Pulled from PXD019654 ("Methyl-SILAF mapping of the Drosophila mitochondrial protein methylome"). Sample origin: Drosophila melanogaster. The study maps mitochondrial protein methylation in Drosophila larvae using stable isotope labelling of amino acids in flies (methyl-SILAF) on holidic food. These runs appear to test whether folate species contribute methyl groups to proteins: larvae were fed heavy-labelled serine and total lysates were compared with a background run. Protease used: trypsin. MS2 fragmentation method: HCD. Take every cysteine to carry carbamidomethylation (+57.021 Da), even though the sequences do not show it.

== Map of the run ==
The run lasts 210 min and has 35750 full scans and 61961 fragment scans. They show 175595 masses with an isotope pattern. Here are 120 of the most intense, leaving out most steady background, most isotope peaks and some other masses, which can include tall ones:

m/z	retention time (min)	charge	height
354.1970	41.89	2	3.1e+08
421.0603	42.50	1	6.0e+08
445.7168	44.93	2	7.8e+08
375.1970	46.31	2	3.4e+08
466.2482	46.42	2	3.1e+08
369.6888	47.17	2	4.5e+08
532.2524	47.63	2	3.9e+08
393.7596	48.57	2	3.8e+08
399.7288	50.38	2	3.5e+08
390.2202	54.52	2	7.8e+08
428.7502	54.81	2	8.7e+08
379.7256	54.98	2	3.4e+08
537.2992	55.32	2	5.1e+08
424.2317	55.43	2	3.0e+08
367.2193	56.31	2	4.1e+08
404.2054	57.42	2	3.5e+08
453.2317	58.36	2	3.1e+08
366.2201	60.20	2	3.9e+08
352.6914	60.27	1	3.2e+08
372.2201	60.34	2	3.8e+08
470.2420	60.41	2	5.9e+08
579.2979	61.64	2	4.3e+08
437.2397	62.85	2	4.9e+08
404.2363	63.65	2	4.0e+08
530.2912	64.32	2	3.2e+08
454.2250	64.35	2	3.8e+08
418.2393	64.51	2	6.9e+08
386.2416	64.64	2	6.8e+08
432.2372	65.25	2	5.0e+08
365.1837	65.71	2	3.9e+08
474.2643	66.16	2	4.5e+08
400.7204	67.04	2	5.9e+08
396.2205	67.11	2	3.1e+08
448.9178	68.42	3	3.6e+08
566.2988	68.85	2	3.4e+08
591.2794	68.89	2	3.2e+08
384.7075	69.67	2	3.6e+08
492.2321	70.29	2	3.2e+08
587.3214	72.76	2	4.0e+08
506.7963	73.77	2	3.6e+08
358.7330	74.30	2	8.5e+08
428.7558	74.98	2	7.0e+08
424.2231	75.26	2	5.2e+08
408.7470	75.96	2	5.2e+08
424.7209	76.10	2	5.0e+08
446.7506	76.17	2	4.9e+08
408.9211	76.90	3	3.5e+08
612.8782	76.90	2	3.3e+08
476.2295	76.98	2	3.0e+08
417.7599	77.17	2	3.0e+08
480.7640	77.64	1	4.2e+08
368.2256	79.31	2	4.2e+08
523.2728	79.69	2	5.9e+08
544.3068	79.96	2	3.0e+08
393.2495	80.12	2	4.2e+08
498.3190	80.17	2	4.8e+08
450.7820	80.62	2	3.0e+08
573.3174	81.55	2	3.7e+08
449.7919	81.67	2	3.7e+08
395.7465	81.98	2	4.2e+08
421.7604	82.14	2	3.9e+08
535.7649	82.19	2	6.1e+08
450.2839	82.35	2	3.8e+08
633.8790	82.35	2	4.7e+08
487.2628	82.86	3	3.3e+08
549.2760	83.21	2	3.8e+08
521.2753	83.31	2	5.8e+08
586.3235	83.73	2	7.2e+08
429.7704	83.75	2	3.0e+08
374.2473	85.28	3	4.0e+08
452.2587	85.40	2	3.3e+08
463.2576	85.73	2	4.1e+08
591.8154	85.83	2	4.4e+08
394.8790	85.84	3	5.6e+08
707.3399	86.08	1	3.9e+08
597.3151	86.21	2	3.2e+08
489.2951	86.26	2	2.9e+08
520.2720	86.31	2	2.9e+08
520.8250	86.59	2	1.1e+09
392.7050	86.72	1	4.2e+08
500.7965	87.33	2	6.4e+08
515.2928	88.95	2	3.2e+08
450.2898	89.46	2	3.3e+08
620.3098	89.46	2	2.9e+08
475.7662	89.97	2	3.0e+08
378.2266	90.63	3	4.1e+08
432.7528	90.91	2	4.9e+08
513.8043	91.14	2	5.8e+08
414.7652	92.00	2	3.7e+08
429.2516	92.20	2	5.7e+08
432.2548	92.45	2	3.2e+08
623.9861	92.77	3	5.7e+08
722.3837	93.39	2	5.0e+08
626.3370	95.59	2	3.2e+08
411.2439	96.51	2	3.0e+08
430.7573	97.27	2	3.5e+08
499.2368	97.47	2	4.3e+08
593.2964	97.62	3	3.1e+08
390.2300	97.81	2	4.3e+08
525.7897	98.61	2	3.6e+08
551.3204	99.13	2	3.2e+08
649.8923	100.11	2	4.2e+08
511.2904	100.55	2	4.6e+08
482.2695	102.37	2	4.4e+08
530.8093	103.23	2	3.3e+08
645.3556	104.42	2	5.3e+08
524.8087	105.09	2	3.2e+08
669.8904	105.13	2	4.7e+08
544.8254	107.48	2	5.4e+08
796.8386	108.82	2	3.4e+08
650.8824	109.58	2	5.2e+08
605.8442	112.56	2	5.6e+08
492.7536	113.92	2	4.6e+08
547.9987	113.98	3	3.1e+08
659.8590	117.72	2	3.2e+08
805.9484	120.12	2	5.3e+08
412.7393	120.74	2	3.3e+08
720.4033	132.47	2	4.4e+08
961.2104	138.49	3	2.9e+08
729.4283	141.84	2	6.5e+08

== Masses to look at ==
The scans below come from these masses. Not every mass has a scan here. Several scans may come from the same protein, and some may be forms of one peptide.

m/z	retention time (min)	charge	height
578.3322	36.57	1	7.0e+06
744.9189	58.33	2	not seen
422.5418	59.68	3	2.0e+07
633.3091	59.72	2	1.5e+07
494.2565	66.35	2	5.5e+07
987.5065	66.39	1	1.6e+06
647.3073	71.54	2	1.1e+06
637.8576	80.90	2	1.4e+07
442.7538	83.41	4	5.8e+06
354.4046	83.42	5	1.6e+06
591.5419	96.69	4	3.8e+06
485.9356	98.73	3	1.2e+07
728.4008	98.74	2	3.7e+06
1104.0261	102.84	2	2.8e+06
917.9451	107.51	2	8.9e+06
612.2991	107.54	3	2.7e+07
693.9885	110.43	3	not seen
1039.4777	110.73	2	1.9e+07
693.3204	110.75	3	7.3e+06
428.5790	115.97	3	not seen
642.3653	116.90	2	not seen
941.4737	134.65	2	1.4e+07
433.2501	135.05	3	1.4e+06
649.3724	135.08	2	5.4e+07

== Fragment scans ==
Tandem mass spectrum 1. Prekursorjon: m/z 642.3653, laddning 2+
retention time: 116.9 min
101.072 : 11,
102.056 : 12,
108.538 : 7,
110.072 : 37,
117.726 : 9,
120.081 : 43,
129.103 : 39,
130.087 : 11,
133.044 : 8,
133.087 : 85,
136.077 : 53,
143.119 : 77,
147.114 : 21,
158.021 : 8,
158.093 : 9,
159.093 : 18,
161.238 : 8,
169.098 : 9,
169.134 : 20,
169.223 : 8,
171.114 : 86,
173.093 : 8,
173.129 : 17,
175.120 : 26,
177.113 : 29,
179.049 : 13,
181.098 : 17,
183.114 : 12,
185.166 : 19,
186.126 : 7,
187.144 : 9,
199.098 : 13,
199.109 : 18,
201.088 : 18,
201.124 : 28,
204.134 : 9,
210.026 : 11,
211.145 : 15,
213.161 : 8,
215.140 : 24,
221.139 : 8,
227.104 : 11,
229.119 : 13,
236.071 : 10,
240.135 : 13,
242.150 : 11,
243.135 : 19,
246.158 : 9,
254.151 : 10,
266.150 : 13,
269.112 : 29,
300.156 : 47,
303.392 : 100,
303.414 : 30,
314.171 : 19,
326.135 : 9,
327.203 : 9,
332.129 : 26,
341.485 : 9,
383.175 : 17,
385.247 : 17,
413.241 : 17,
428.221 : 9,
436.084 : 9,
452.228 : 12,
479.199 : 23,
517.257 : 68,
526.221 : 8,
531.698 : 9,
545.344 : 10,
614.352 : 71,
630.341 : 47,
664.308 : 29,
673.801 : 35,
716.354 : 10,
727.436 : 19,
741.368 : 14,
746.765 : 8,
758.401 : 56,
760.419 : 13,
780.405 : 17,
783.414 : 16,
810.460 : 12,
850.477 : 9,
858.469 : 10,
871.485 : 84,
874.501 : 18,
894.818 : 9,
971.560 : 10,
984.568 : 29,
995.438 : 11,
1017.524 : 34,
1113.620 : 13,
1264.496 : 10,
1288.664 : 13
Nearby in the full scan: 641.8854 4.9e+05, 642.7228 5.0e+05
Sequence: VAEILQLPNMR (99%)
Peak labels: 175.120 [y1], 517.257 [y4], 630.341 [y5], 758.401 [y6], 871.485 [y7], 984.568 [y8], 1113.620 [y9], 171.114 [b2], 300.156 [b3], 413.241 [b4], 158.093 [y1-17], 741.368 [y6-17], 143.119 [a2], 385.247 [a4], 314.171 [internal-AEI], 101.072 [immonium Q], 102.056 [immonium E]

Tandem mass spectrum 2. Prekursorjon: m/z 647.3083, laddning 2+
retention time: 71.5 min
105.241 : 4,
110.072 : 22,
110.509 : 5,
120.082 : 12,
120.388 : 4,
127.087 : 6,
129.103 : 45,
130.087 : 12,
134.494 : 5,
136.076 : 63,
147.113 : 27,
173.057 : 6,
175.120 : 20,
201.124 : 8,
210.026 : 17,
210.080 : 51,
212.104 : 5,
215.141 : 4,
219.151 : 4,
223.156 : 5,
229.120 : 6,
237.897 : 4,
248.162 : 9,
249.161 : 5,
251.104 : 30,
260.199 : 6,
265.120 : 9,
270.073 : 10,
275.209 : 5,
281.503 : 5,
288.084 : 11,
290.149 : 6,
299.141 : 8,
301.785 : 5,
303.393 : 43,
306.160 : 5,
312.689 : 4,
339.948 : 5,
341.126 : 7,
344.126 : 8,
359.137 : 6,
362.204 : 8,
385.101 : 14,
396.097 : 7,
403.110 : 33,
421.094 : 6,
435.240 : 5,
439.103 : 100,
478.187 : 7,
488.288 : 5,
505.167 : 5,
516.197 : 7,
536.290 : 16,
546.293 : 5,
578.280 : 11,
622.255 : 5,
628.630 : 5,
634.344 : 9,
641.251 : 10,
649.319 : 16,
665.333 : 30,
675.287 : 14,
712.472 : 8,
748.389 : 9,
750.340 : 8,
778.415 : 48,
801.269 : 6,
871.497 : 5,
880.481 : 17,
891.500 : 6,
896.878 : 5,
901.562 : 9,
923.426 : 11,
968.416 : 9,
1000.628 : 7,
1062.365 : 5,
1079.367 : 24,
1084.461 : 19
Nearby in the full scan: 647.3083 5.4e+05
Sequence: [+27.9949]-GSDDILETCKK (55%) or GS[+27.9949]DDILETCKK (25%)
Localization is not certain.
Peak labels for the first candidate: 147.113 [y1], 275.209 [y2], 435.240 [y3], 536.290 [y4], 665.333 [y5], 778.415 [y6], 891.500 [y7], 173.057 [b2], 288.084 [b3], 403.110 [b4], 516.197 [b5], 129.103 [y1-18], 130.087 [y1-17], 270.073 [b3-18], 385.101 [b4-18]

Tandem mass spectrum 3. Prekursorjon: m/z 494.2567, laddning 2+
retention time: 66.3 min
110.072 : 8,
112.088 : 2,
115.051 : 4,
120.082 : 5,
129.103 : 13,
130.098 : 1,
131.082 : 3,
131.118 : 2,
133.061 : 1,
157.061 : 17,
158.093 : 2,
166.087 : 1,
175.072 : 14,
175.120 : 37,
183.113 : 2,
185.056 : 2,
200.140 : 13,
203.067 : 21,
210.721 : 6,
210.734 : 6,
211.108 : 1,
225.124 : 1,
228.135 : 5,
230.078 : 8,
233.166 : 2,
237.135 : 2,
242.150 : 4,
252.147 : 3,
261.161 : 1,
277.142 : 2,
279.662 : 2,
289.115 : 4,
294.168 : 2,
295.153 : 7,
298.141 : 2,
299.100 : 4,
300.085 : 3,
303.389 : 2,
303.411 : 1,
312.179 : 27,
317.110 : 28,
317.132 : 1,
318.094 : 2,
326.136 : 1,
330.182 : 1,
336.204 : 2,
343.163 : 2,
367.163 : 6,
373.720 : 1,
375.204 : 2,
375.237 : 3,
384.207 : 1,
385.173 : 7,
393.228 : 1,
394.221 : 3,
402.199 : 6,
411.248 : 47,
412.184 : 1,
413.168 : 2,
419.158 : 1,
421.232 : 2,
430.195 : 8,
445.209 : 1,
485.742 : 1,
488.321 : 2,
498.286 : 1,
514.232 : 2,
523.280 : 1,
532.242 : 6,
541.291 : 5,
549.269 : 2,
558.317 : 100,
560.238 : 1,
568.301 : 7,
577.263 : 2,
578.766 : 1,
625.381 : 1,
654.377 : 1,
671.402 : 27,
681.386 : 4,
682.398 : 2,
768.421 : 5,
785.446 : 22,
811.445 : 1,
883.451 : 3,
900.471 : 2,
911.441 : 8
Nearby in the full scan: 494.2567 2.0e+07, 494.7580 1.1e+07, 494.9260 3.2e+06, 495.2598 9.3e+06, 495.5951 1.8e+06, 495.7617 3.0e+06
Sequence: SDNLFVHR (99%)
Peak labels: 175.120 [y1], 312.179 [y2], 411.248 [y3], 558.317 [y4], 279.662 [y4^2+], 671.402 [y5], 336.204 [y5^2+], 785.446 [y6], 393.228 [y6^2+], 900.471 [y7], 203.067 [b2], 317.110 [b3], 430.195 [b4], 577.263 [b5], 158.093 [y1-17], 294.168 [y2-18], 295.153 [y2-17], 394.221 [y3-17], 541.291 [y4-17], 654.377 [y5-17], 768.421 [y6-17], 883.451 [y7-17], 185.056 [b2-18], 299.100 [b3-18], 300.085 [b3-17], 412.184 [b4-18], 413.168 [b4-17], 560.238 [b5-17], 175.072 [a2], 289.115 [a3], 402.199 [a4], 549.269 [a5], 485.742 [p-17^2+], 200.140 [internal-NL-28], 228.135 [internal-NL], 230.078 [internal-DN], 233.166 [internal-LF-28], 237.135 [internal-VH], 261.161 [internal-LF], 343.163 [internal-DNL], 375.204 [internal-NLF], 384.207 [internal-FVH], 110.072 [immonium H], 112.088 [immonium R-17], 120.082 [immonium F]

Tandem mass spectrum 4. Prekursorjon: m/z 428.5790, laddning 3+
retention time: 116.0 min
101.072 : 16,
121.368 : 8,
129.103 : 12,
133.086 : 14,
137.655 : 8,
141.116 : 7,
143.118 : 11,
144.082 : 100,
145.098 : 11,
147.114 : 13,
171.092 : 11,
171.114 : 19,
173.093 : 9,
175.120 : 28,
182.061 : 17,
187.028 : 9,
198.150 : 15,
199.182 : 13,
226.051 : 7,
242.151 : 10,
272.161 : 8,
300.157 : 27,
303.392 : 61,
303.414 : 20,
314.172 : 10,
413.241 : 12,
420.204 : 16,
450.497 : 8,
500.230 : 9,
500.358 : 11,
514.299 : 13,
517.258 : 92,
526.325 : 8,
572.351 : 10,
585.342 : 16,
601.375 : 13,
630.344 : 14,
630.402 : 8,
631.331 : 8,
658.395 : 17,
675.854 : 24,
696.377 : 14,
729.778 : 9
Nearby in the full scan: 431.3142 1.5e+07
The same neutral mass as scan 1, at another charge. Recurring here: that scan's b2, b3, b4, y1, y4 and y5.
Sequence: VAEILQLPNMR (99%)
Peak labels: 175.120 [y1], 420.204 [y3], 517.258 [y4], 630.344 [y5], 171.114 [b2], 300.157 [b3], 413.241 [b4], 526.325 [b5], 500.230 [y4-17], 143.118 [a2], 272.161 [a3], 314.172 [internal-AEI], 101.072 [immonium Q]

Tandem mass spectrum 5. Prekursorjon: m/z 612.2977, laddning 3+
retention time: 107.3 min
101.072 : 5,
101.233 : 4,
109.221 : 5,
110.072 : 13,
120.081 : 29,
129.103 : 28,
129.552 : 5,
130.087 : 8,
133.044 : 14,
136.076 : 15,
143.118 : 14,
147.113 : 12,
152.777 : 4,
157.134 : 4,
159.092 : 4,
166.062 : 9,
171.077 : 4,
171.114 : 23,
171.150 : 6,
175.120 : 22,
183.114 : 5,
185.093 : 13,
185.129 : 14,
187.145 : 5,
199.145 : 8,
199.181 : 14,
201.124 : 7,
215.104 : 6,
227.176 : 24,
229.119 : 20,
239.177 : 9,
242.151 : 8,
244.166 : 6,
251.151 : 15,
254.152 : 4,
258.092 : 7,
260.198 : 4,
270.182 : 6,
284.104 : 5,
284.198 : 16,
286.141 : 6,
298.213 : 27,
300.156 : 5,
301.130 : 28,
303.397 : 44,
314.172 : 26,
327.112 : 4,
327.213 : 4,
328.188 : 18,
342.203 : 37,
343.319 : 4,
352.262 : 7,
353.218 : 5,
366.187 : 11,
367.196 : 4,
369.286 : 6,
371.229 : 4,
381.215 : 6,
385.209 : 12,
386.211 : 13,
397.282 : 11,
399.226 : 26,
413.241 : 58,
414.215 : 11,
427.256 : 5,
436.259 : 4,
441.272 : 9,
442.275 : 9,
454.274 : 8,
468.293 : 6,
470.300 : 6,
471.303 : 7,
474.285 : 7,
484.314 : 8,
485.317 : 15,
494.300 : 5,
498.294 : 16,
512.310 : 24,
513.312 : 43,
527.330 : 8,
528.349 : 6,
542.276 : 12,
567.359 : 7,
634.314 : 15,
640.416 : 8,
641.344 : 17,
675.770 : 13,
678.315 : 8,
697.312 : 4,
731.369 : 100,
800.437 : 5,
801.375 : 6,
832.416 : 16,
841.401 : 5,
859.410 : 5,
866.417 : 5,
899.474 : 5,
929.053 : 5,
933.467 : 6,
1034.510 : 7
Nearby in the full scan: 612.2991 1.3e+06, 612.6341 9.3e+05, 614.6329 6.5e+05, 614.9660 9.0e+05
Sequence: YHIQVCTTTPCWLR (99%)
Peak labels: 175.120 [y1], 474.285 [y3], 634.314 [y4], 731.369 [y5], 366.187 [y5^2+], 832.416 [y6], 933.467 [y7], 1034.510 [y8], 301.130 [b2], 414.215 [b3], 542.276 [b4], 641.344 [b5], 801.375 [b6], 300.156 [internal-TTP], 101.072 [immonium Q], 110.072 [immonium H], 133.044 [immonium C(cam)], 136.076 [immonium Y], 159.092 [immonium W]

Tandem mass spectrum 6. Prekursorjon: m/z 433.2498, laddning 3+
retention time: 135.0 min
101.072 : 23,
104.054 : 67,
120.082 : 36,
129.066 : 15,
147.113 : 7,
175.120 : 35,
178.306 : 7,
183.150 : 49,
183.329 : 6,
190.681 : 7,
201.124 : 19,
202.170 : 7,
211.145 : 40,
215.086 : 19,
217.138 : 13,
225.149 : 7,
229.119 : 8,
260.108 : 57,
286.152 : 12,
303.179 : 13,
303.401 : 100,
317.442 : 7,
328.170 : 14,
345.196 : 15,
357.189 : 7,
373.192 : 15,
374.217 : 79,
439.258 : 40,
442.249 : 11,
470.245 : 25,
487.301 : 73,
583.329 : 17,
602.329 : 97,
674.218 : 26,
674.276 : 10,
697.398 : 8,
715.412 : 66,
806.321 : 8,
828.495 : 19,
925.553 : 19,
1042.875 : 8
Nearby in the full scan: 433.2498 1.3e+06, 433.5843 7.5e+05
Sequence: GAMIPLLDLAQR (99%)
Peak labels: 175.120 [y1], 303.179 [y2], 374.217 [y3], 487.301 [y4], 602.329 [y5], 715.412 [y6], 828.495 [y7], 925.553 [y8], 129.066 [b2], 260.108 [b3], 373.192 [b4], 470.245 [b5], 583.329 [b6], 286.152 [y2-17], 357.189 [y3-17], 697.398 [y6-18], 101.072 [a2], 345.196 [a4], 442.249 [a5], 183.150 [internal-IP-28], 201.124 [internal-LD-28], 211.145 [internal-IP], 229.119 [internal-LD], 439.258 [internal-PLLD], 104.054 [immonium M]

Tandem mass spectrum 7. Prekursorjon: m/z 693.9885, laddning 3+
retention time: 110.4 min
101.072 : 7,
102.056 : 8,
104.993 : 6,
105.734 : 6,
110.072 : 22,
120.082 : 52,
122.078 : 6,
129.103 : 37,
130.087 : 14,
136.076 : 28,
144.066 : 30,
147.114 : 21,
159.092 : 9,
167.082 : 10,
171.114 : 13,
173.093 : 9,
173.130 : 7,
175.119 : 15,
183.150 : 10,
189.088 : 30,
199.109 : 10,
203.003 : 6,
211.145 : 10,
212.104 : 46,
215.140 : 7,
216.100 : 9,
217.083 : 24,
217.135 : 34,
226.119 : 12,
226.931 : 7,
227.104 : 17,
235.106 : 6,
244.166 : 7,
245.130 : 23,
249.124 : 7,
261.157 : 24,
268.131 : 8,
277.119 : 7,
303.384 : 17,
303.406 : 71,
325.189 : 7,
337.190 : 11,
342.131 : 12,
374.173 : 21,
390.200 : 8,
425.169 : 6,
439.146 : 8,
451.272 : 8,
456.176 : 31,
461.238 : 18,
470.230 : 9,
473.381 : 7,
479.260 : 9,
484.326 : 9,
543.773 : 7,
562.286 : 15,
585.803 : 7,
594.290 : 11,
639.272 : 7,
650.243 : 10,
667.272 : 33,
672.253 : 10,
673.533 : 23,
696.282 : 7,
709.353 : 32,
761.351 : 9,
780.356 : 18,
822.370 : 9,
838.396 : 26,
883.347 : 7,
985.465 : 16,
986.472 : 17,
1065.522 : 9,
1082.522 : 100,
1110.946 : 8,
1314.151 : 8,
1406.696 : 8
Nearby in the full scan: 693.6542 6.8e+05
Sequence: DTPEDNPNIPFEFTAENK selected as M+2 (99%)
Peak labels: 147.114 [y1], 261.157 [y2], 390.200 [y3], 461.238 [y4], 562.286 [y5], 709.353 [y6], 838.396 [y7], 985.465 [y8], 1082.522 [y9], 1406.696 [y12], 217.083 [b2], 672.253 [b6], 883.347 [b8], 129.103 [y1-18], 130.087 [y1-17], 425.169 [b4-18], 189.088 [a2], 325.189 [internal-PNI], 342.131 [internal-PED], 374.173 [internal-PFE], 456.176 [internal-PEDN], 667.272 [internal-PEDNPN], 102.056 [immonium E], 120.082 [immonium F], 986.472 [y8 M+1]

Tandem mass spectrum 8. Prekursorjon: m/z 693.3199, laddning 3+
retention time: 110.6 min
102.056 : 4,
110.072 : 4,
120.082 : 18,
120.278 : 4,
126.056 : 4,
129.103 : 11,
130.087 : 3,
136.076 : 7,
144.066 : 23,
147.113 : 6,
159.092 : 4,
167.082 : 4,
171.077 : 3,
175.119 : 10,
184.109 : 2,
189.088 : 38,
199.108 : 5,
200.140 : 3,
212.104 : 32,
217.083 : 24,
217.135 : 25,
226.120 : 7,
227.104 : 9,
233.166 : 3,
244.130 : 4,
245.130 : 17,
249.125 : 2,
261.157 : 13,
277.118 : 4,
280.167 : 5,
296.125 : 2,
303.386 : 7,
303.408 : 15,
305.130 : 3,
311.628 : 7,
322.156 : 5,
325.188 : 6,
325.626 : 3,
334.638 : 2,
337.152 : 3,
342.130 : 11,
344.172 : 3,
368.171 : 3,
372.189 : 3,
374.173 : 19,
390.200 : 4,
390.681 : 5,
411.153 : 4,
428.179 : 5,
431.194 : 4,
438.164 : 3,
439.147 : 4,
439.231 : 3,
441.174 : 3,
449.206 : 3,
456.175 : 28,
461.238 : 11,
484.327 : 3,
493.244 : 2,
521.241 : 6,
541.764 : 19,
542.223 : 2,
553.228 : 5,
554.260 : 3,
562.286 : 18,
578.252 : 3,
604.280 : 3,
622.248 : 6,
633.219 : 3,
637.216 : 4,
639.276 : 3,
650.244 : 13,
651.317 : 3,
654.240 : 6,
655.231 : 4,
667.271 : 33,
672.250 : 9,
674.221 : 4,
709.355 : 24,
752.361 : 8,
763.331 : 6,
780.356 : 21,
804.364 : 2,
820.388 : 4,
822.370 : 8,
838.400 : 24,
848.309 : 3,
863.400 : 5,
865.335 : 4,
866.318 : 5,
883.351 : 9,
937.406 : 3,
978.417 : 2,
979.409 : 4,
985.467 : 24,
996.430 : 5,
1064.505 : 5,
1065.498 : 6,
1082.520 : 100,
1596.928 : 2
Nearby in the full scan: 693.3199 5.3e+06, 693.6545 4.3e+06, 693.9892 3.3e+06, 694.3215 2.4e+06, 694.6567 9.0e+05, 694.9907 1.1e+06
Sequence: DTPEDNPNIPFEFTAENK (99%)
Peak labels: 147.113 [y1], 261.157 [y2], 390.200 [y3], 461.238 [y4], 562.286 [y5], 709.355 [y6], 838.400 [y7], 985.467 [y8], 1082.520 [y9], 541.764 [y9^2+], 217.083 [b2], 672.250 [b6], 883.351 [b8], 996.430 [b9], 129.103 [y1-18], 130.087 [y1-17], 244.130 [y2-17], 372.189 [y3-18], 820.388 [y7-18], 1064.505 [y9-18], 1065.498 [y9-17], 752.361 [y13-17^2+], 296.125 [b3-18], 654.240 [b6-18], 865.335 [b8-18], 866.318 [b8-17], 978.417 [b9-18], 979.409 [b9-17], 189.088 [a2], 184.109 [internal-NP-28], 199.108 [internal-TP], 212.104 [internal-NP], 217.135 [internal-PF-28], 227.104 [internal-PE], 245.130 [internal-PF], 249.125 [internal-FT], 277.118 [internal-FE], 325.188 [internal-PNI], 342.130 [internal-PED], 374.173 [internal-PFE], 439.231 [internal-NPNI], 441.174 [internal-DNPN], 449.206 [internal-EFTA], 456.175 [internal-PEDN], 521.241 [internal-PFEF], 553.228 [internal-PEDNP], 667.271 [internal-PEDNPN], 102.056 [immonium E], 120.082 [immonium F]

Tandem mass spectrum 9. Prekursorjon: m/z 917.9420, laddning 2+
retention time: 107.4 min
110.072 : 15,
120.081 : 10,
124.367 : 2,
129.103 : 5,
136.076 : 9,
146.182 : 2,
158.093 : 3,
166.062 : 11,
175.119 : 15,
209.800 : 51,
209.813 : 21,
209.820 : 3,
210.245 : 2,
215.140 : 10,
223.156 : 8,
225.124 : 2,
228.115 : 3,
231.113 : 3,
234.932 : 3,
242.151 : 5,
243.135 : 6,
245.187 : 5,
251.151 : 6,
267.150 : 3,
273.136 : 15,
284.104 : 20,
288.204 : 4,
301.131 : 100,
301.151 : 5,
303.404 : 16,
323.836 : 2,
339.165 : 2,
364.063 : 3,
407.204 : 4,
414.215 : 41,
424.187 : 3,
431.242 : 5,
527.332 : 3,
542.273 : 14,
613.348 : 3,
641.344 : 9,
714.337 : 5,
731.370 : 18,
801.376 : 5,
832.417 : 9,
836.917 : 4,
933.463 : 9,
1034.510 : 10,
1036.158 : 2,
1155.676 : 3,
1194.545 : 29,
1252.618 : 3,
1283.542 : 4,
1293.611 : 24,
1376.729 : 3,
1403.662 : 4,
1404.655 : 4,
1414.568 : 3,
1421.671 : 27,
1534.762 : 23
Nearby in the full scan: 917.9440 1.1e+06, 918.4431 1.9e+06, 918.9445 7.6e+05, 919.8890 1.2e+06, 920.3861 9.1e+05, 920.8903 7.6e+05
The same neutral mass as scan 5, in a different charge state and at about the same time. Recurring here: scan 5's b4, b5, b6, y1, y5, y6, y7 and y8.
Sequence: YHIQVCTTTPCWLR (99%)
Peak labels: 175.119 [y1], 288.204 [y2], 731.370 [y5], 832.417 [y6], 933.463 [y7], 1034.510 [y8], 1194.545 [y9], 1293.611 [y10], 1421.671 [y11], 1534.762 [y12], 301.131 [b2], 414.215 [b3], 542.273 [b4], 641.344 [b5], 801.376 [b6], 158.093 [y1-17], 714.337 [y5-17], 1403.662 [y11-18], 1404.655 [y11-17], 273.136 [a2], 613.348 [a5], 223.156 [internal-HI-28], 242.151 [internal-IQ], 251.151 [internal-HI], 110.072 [immonium H], 136.076 [immonium Y]

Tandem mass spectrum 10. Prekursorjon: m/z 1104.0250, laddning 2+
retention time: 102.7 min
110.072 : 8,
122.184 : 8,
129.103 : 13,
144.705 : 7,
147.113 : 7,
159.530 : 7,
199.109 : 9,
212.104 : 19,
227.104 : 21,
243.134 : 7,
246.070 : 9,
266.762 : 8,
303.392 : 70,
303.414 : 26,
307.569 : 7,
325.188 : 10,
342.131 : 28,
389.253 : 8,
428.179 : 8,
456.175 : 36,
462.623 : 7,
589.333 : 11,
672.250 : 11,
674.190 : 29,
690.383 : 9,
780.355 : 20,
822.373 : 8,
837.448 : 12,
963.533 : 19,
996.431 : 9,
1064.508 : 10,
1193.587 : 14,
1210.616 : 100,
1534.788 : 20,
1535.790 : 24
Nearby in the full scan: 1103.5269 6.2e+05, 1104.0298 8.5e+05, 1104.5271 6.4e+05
Sequence: DTPEDNPNIPFEFTAENKK selected as M+1 (90%)
Peak labels: 147.113 [y1], 389.253 [y3], 589.333 [y5], 690.383 [y6], 837.448 [y7], 1210.616 [y10], 1534.788 [y13], 672.250 [b6], 996.431 [b9], 129.103 [y1-18], 1193.587 [y10-17], 325.188 [internal-PNI], 342.131 [internal-PED], 456.175 [internal-PEDN], 1535.790 [y13 M+1]

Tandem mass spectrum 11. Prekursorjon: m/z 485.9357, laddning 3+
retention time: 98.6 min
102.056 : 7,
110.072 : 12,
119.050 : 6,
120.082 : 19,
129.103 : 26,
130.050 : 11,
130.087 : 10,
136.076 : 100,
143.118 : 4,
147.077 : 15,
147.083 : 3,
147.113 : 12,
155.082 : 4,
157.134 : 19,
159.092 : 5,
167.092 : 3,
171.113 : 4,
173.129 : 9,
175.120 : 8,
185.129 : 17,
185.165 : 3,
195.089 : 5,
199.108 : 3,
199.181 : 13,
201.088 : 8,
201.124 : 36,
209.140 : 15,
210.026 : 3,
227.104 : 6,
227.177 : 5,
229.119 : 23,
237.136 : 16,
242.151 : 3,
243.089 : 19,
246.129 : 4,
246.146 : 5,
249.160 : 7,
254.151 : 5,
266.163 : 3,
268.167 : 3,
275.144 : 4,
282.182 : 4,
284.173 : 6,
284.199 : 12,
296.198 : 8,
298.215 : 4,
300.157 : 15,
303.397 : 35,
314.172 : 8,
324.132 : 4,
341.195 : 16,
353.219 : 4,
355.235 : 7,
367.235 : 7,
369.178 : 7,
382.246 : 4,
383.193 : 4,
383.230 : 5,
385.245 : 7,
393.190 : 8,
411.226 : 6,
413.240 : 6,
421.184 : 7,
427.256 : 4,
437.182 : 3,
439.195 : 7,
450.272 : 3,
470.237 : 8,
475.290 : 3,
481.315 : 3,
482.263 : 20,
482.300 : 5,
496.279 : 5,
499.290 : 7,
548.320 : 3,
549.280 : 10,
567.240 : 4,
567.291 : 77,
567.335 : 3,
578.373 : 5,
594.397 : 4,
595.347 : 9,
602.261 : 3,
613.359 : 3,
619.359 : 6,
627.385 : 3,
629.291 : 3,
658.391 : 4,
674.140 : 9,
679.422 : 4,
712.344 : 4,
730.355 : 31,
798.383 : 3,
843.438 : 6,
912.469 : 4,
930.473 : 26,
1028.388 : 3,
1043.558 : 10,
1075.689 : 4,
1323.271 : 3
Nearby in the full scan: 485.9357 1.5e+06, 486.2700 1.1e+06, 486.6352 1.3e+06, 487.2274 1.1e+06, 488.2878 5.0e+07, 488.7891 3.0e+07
Sequence: VEAILSIYPEGHK (99%)
Peak labels: 147.113 [y1], 284.173 [y2], 341.195 [y3], 470.237 [y4], 567.291 [y5], 730.355 [y6], 843.438 [y7], 930.473 [y8], 1043.558 [y9], 229.119 [b2], 300.157 [b3], 413.240 [b4], 613.359 [b6], 129.103 [y1-18], 130.087 [y1-17], 266.163 [y2-18], 549.280 [y5-18], 275.144 [y5-18^2+], 712.344 [y6-18], 912.469 [y8-18], 595.347 [b6-18], 201.124 [a2], 385.245 [a4], 157.134 [internal-AI-28], 167.092 [internal-GH-28], 185.129 [internal-AI], 195.089 [internal-GH], 199.108 [internal-PE-28], 199.181 [internal-IL-28], 201.088 [internal-EA], 227.104 [internal-PE], 227.177 [internal-IL], 298.215 [internal-AIL], 314.172 [internal-EAI], 324.132 [internal-EGH], 421.184 [internal-PEGH], 427.256 [internal-EAIL], 102.056 [immonium E], 110.072 [immonium H], 136.076 [immonium Y]

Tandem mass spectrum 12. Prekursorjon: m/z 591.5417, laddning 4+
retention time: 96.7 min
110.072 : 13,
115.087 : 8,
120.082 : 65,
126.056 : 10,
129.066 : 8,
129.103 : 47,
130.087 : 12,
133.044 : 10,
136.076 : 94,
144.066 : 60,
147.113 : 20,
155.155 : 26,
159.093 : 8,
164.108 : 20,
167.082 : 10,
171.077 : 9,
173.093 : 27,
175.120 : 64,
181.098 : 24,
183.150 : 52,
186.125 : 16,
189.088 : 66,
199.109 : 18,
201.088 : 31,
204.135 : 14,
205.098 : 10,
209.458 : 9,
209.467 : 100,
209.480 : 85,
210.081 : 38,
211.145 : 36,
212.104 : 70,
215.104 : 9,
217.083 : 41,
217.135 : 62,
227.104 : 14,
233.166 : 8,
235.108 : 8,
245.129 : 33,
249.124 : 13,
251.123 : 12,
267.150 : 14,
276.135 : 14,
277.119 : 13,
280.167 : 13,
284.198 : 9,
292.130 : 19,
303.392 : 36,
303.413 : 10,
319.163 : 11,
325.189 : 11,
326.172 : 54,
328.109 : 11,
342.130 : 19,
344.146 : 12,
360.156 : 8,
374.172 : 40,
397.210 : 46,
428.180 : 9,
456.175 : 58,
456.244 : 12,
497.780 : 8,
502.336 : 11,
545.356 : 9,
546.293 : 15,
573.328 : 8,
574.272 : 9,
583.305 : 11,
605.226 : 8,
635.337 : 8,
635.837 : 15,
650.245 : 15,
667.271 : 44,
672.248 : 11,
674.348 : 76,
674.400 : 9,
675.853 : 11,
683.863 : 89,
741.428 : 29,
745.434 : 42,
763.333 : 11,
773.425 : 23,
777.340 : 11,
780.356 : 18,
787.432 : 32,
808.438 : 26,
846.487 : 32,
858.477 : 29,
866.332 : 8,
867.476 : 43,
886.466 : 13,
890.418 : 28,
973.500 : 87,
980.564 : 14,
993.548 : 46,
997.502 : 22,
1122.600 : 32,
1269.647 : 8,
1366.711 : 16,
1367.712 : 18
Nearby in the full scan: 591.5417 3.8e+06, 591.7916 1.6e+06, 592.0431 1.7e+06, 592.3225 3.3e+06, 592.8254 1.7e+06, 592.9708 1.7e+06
Sequence: DTPEDNPNIPFEFTAENKKR selected as M+1 (98%)
Peak labels: 175.120 [y1], 545.356 [y4], 674.400 [y5], 745.434 [y6], 846.487 [y7], 993.548 [y8], 1122.600 [y9], 1269.647 [y10], 635.337 [y10^2+], 1366.711 [y11], 683.863 [y11^2+], 456.244 [y11^3+], 217.083 [b2], 672.248 [b6], 866.332 [b8-17], 189.088 [a2], 325.189 [internal-PNI], 342.130 [internal-PED], 374.172 [internal-PFE], 456.175 [internal-PEDN], 667.271 [internal-PEDNPN], 120.082 [immonium F], 635.837 [y10^2+ M+1], 1367.712 [y11 M+1]

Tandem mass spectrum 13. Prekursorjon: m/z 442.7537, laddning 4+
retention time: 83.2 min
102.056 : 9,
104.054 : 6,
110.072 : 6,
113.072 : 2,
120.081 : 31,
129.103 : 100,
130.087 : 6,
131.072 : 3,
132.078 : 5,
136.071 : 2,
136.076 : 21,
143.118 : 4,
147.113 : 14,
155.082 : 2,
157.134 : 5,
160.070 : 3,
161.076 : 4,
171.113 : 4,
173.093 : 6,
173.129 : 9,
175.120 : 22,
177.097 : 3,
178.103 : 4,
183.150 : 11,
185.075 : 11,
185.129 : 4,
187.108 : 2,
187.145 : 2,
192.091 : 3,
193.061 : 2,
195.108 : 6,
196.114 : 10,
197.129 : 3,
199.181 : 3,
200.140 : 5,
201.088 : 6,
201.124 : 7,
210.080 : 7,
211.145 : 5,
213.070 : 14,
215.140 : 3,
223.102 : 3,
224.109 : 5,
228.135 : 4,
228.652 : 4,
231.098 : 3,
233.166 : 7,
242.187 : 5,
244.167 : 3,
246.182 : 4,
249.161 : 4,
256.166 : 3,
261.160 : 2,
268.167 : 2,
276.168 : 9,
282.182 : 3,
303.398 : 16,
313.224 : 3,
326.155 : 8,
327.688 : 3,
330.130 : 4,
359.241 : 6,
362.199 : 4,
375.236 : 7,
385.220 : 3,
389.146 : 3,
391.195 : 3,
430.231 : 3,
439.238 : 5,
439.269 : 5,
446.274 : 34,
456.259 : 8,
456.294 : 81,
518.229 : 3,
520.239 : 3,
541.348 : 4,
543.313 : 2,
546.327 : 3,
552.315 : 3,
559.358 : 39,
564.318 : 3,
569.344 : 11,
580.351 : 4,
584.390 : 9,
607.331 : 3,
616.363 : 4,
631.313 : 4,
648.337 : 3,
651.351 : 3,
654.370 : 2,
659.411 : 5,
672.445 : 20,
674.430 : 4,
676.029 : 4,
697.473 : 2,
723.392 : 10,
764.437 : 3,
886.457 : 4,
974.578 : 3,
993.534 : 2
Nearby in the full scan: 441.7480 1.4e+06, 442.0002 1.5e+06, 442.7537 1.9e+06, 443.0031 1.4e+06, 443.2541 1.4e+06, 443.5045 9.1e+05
Sequence: RVEAILSIYPEGHKR (90%)
Peak labels: 175.120 [y1], 723.392 [y6], 362.199 [y6^2+], 886.457 [y7], 385.220 [b3], 456.259 [b4], 569.344 [b5], 552.315 [b5-17], 276.168 [b5-18^2+], 541.348 [a5], 102.056 [immonium E], 110.072 [immonium H], 136.076 [immonium Y]

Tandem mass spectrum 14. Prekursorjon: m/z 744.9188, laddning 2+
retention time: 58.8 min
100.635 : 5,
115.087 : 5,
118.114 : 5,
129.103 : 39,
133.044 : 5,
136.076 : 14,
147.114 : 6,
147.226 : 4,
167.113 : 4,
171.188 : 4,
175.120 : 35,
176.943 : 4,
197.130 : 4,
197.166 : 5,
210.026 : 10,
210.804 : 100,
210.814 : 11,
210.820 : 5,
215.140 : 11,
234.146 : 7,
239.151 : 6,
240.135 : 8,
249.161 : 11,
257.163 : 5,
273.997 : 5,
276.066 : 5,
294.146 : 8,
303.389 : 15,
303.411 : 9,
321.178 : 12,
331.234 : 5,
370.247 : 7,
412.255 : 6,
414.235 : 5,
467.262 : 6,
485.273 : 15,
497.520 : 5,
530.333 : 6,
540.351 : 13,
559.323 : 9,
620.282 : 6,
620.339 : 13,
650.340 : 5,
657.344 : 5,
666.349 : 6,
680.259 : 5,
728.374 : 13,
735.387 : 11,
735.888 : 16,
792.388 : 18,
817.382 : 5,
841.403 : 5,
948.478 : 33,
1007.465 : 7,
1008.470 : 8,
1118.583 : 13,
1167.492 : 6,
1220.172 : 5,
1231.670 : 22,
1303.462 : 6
Sequence: KQLGIGVGDTTKDR selected as M+1 (99%)
Peak labels: 175.120 [y1], 620.339 [y5], 792.388 [y7], 948.478 [y9], 1118.583 [y11], 1231.670 [y12], 257.163 [b2], 370.247 [b3], 540.351 [b5], 485.273 [b10^2+], 239.151 [b2-18], 240.135 [b2-17], 412.255 [internal-QLGI]

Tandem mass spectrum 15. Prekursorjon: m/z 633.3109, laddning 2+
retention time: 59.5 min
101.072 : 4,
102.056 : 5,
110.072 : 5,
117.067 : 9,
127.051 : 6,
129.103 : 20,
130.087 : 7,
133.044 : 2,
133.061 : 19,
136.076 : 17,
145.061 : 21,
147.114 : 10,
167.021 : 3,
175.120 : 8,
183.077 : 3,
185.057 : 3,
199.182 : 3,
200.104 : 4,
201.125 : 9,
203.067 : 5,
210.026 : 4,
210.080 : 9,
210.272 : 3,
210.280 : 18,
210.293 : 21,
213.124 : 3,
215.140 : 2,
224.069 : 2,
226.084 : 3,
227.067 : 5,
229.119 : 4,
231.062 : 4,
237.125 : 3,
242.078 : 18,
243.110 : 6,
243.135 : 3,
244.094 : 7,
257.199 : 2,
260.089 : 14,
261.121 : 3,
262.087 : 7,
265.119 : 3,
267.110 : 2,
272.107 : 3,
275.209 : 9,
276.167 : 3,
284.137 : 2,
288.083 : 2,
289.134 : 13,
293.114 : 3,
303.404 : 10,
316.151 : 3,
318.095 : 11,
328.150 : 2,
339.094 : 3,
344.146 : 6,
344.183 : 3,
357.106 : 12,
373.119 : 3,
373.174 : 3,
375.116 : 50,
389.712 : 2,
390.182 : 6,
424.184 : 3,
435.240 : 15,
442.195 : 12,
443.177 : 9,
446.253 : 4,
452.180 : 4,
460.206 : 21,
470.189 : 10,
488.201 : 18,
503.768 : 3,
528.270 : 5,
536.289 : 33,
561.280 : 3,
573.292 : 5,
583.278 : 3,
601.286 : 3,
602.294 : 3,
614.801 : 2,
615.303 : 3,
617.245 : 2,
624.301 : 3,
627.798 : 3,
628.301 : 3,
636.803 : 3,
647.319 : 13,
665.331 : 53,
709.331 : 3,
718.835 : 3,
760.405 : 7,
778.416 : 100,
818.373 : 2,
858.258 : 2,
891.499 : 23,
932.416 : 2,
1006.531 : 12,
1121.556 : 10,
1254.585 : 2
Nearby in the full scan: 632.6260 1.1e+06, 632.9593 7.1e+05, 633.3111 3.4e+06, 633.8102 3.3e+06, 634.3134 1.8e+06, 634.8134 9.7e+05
Sequence: GSDDILETCKK (99%)
Peak labels: 147.114 [y1], 275.209 [y2], 435.240 [y3], 536.289 [y4], 665.331 [y5], 778.416 [y6], 389.712 [y6^2+], 891.499 [y7], 446.253 [y7^2+], 1006.531 [y8], 503.768 [y8^2+], 1121.556 [y9], 561.280 [y9^2+], 145.061 [b2], 260.089 [b3], 375.116 [b4], 488.201 [b5], 601.286 [b6], 129.103 [y1-18], 130.087 [y1-17], 257.199 [y2-18], 647.319 [y5-18], 760.405 [y6-18], 127.051 [b2-18], 242.078 [b3-18], 357.106 [b4-18], 470.189 [b5-18], 583.278 [b6-18], 117.067 [a2], 460.206 [a5], 573.292 [a6], 624.301 [p-18^2+], 185.057 [internal-SD-18], 201.125 [internal-DI-28], 203.067 [internal-SD], 215.140 [internal-LE-28], 229.119 [internal-DI], 231.062 [internal-DD], 243.135 [internal-LE], 262.087 [internal-TC], 289.134 [internal-CK], 318.095 [internal-SDD], 344.146 [internal-DDI], 344.183 [internal-LET], 390.182 [internal-TCK], 102.056 [immonium E], 133.044 [immonium C(cam)]

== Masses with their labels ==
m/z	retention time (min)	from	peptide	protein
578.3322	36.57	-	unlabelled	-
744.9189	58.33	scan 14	KQLGIGVGDTTKDR selected as M+1	ND-24
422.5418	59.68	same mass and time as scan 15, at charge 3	GSDDILETCKK	ND-24
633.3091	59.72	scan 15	GSDDILETCKK	ND-24
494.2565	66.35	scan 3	SDNLFVHR	ND-24
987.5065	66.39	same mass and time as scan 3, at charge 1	SDNLFVHR	ND-24
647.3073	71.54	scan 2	[+27.9949]-GSDDILETCKK (uncertain)	ND-24, if the peptide is right
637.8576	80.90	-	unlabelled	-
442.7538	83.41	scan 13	RVEAILSIYPEGHKR	ND-24
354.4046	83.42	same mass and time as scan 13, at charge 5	RVEAILSIYPEGHKR	ND-24
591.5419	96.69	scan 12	DTPEDNPNIPFEFTAENKKR selected as M+1	ND-24
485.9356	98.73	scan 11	VEAILSIYPEGHK	ND-24
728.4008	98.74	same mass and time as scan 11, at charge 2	VEAILSIYPEGHK	ND-24
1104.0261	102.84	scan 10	DTPEDNPNIPFEFTAENKK selected as M+1	ND-24
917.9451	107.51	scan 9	YHIQVCTTTPCWLR	ND-24
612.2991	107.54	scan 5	YHIQVCTTTPCWLR	ND-24
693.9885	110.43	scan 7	DTPEDNPNIPFEFTAENK selected as M+2	ND-24
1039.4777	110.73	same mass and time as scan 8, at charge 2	DTPEDNPNIPFEFTAENK	ND-24
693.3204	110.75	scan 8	DTPEDNPNIPFEFTAENK	ND-24
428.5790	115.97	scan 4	VAEILQLPNMR	ND-24
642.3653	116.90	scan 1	VAEILQLPNMR	ND-24
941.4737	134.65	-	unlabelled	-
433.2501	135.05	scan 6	GAMIPLLDLAQR	ND-24
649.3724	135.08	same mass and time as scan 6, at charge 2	GAMIPLLDLAQR	ND-24

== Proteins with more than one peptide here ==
- Scans 1, 3, 4, 5, 6, 7, 8, 9, 10, 11, 12, 13, 14 and 15: 11 peptides of GH08937p (ND-24, Q7JYN2). These scans cover residues 55-108, 121-131 and 150-187 of its 269 residues. Scan 2 may belong here too.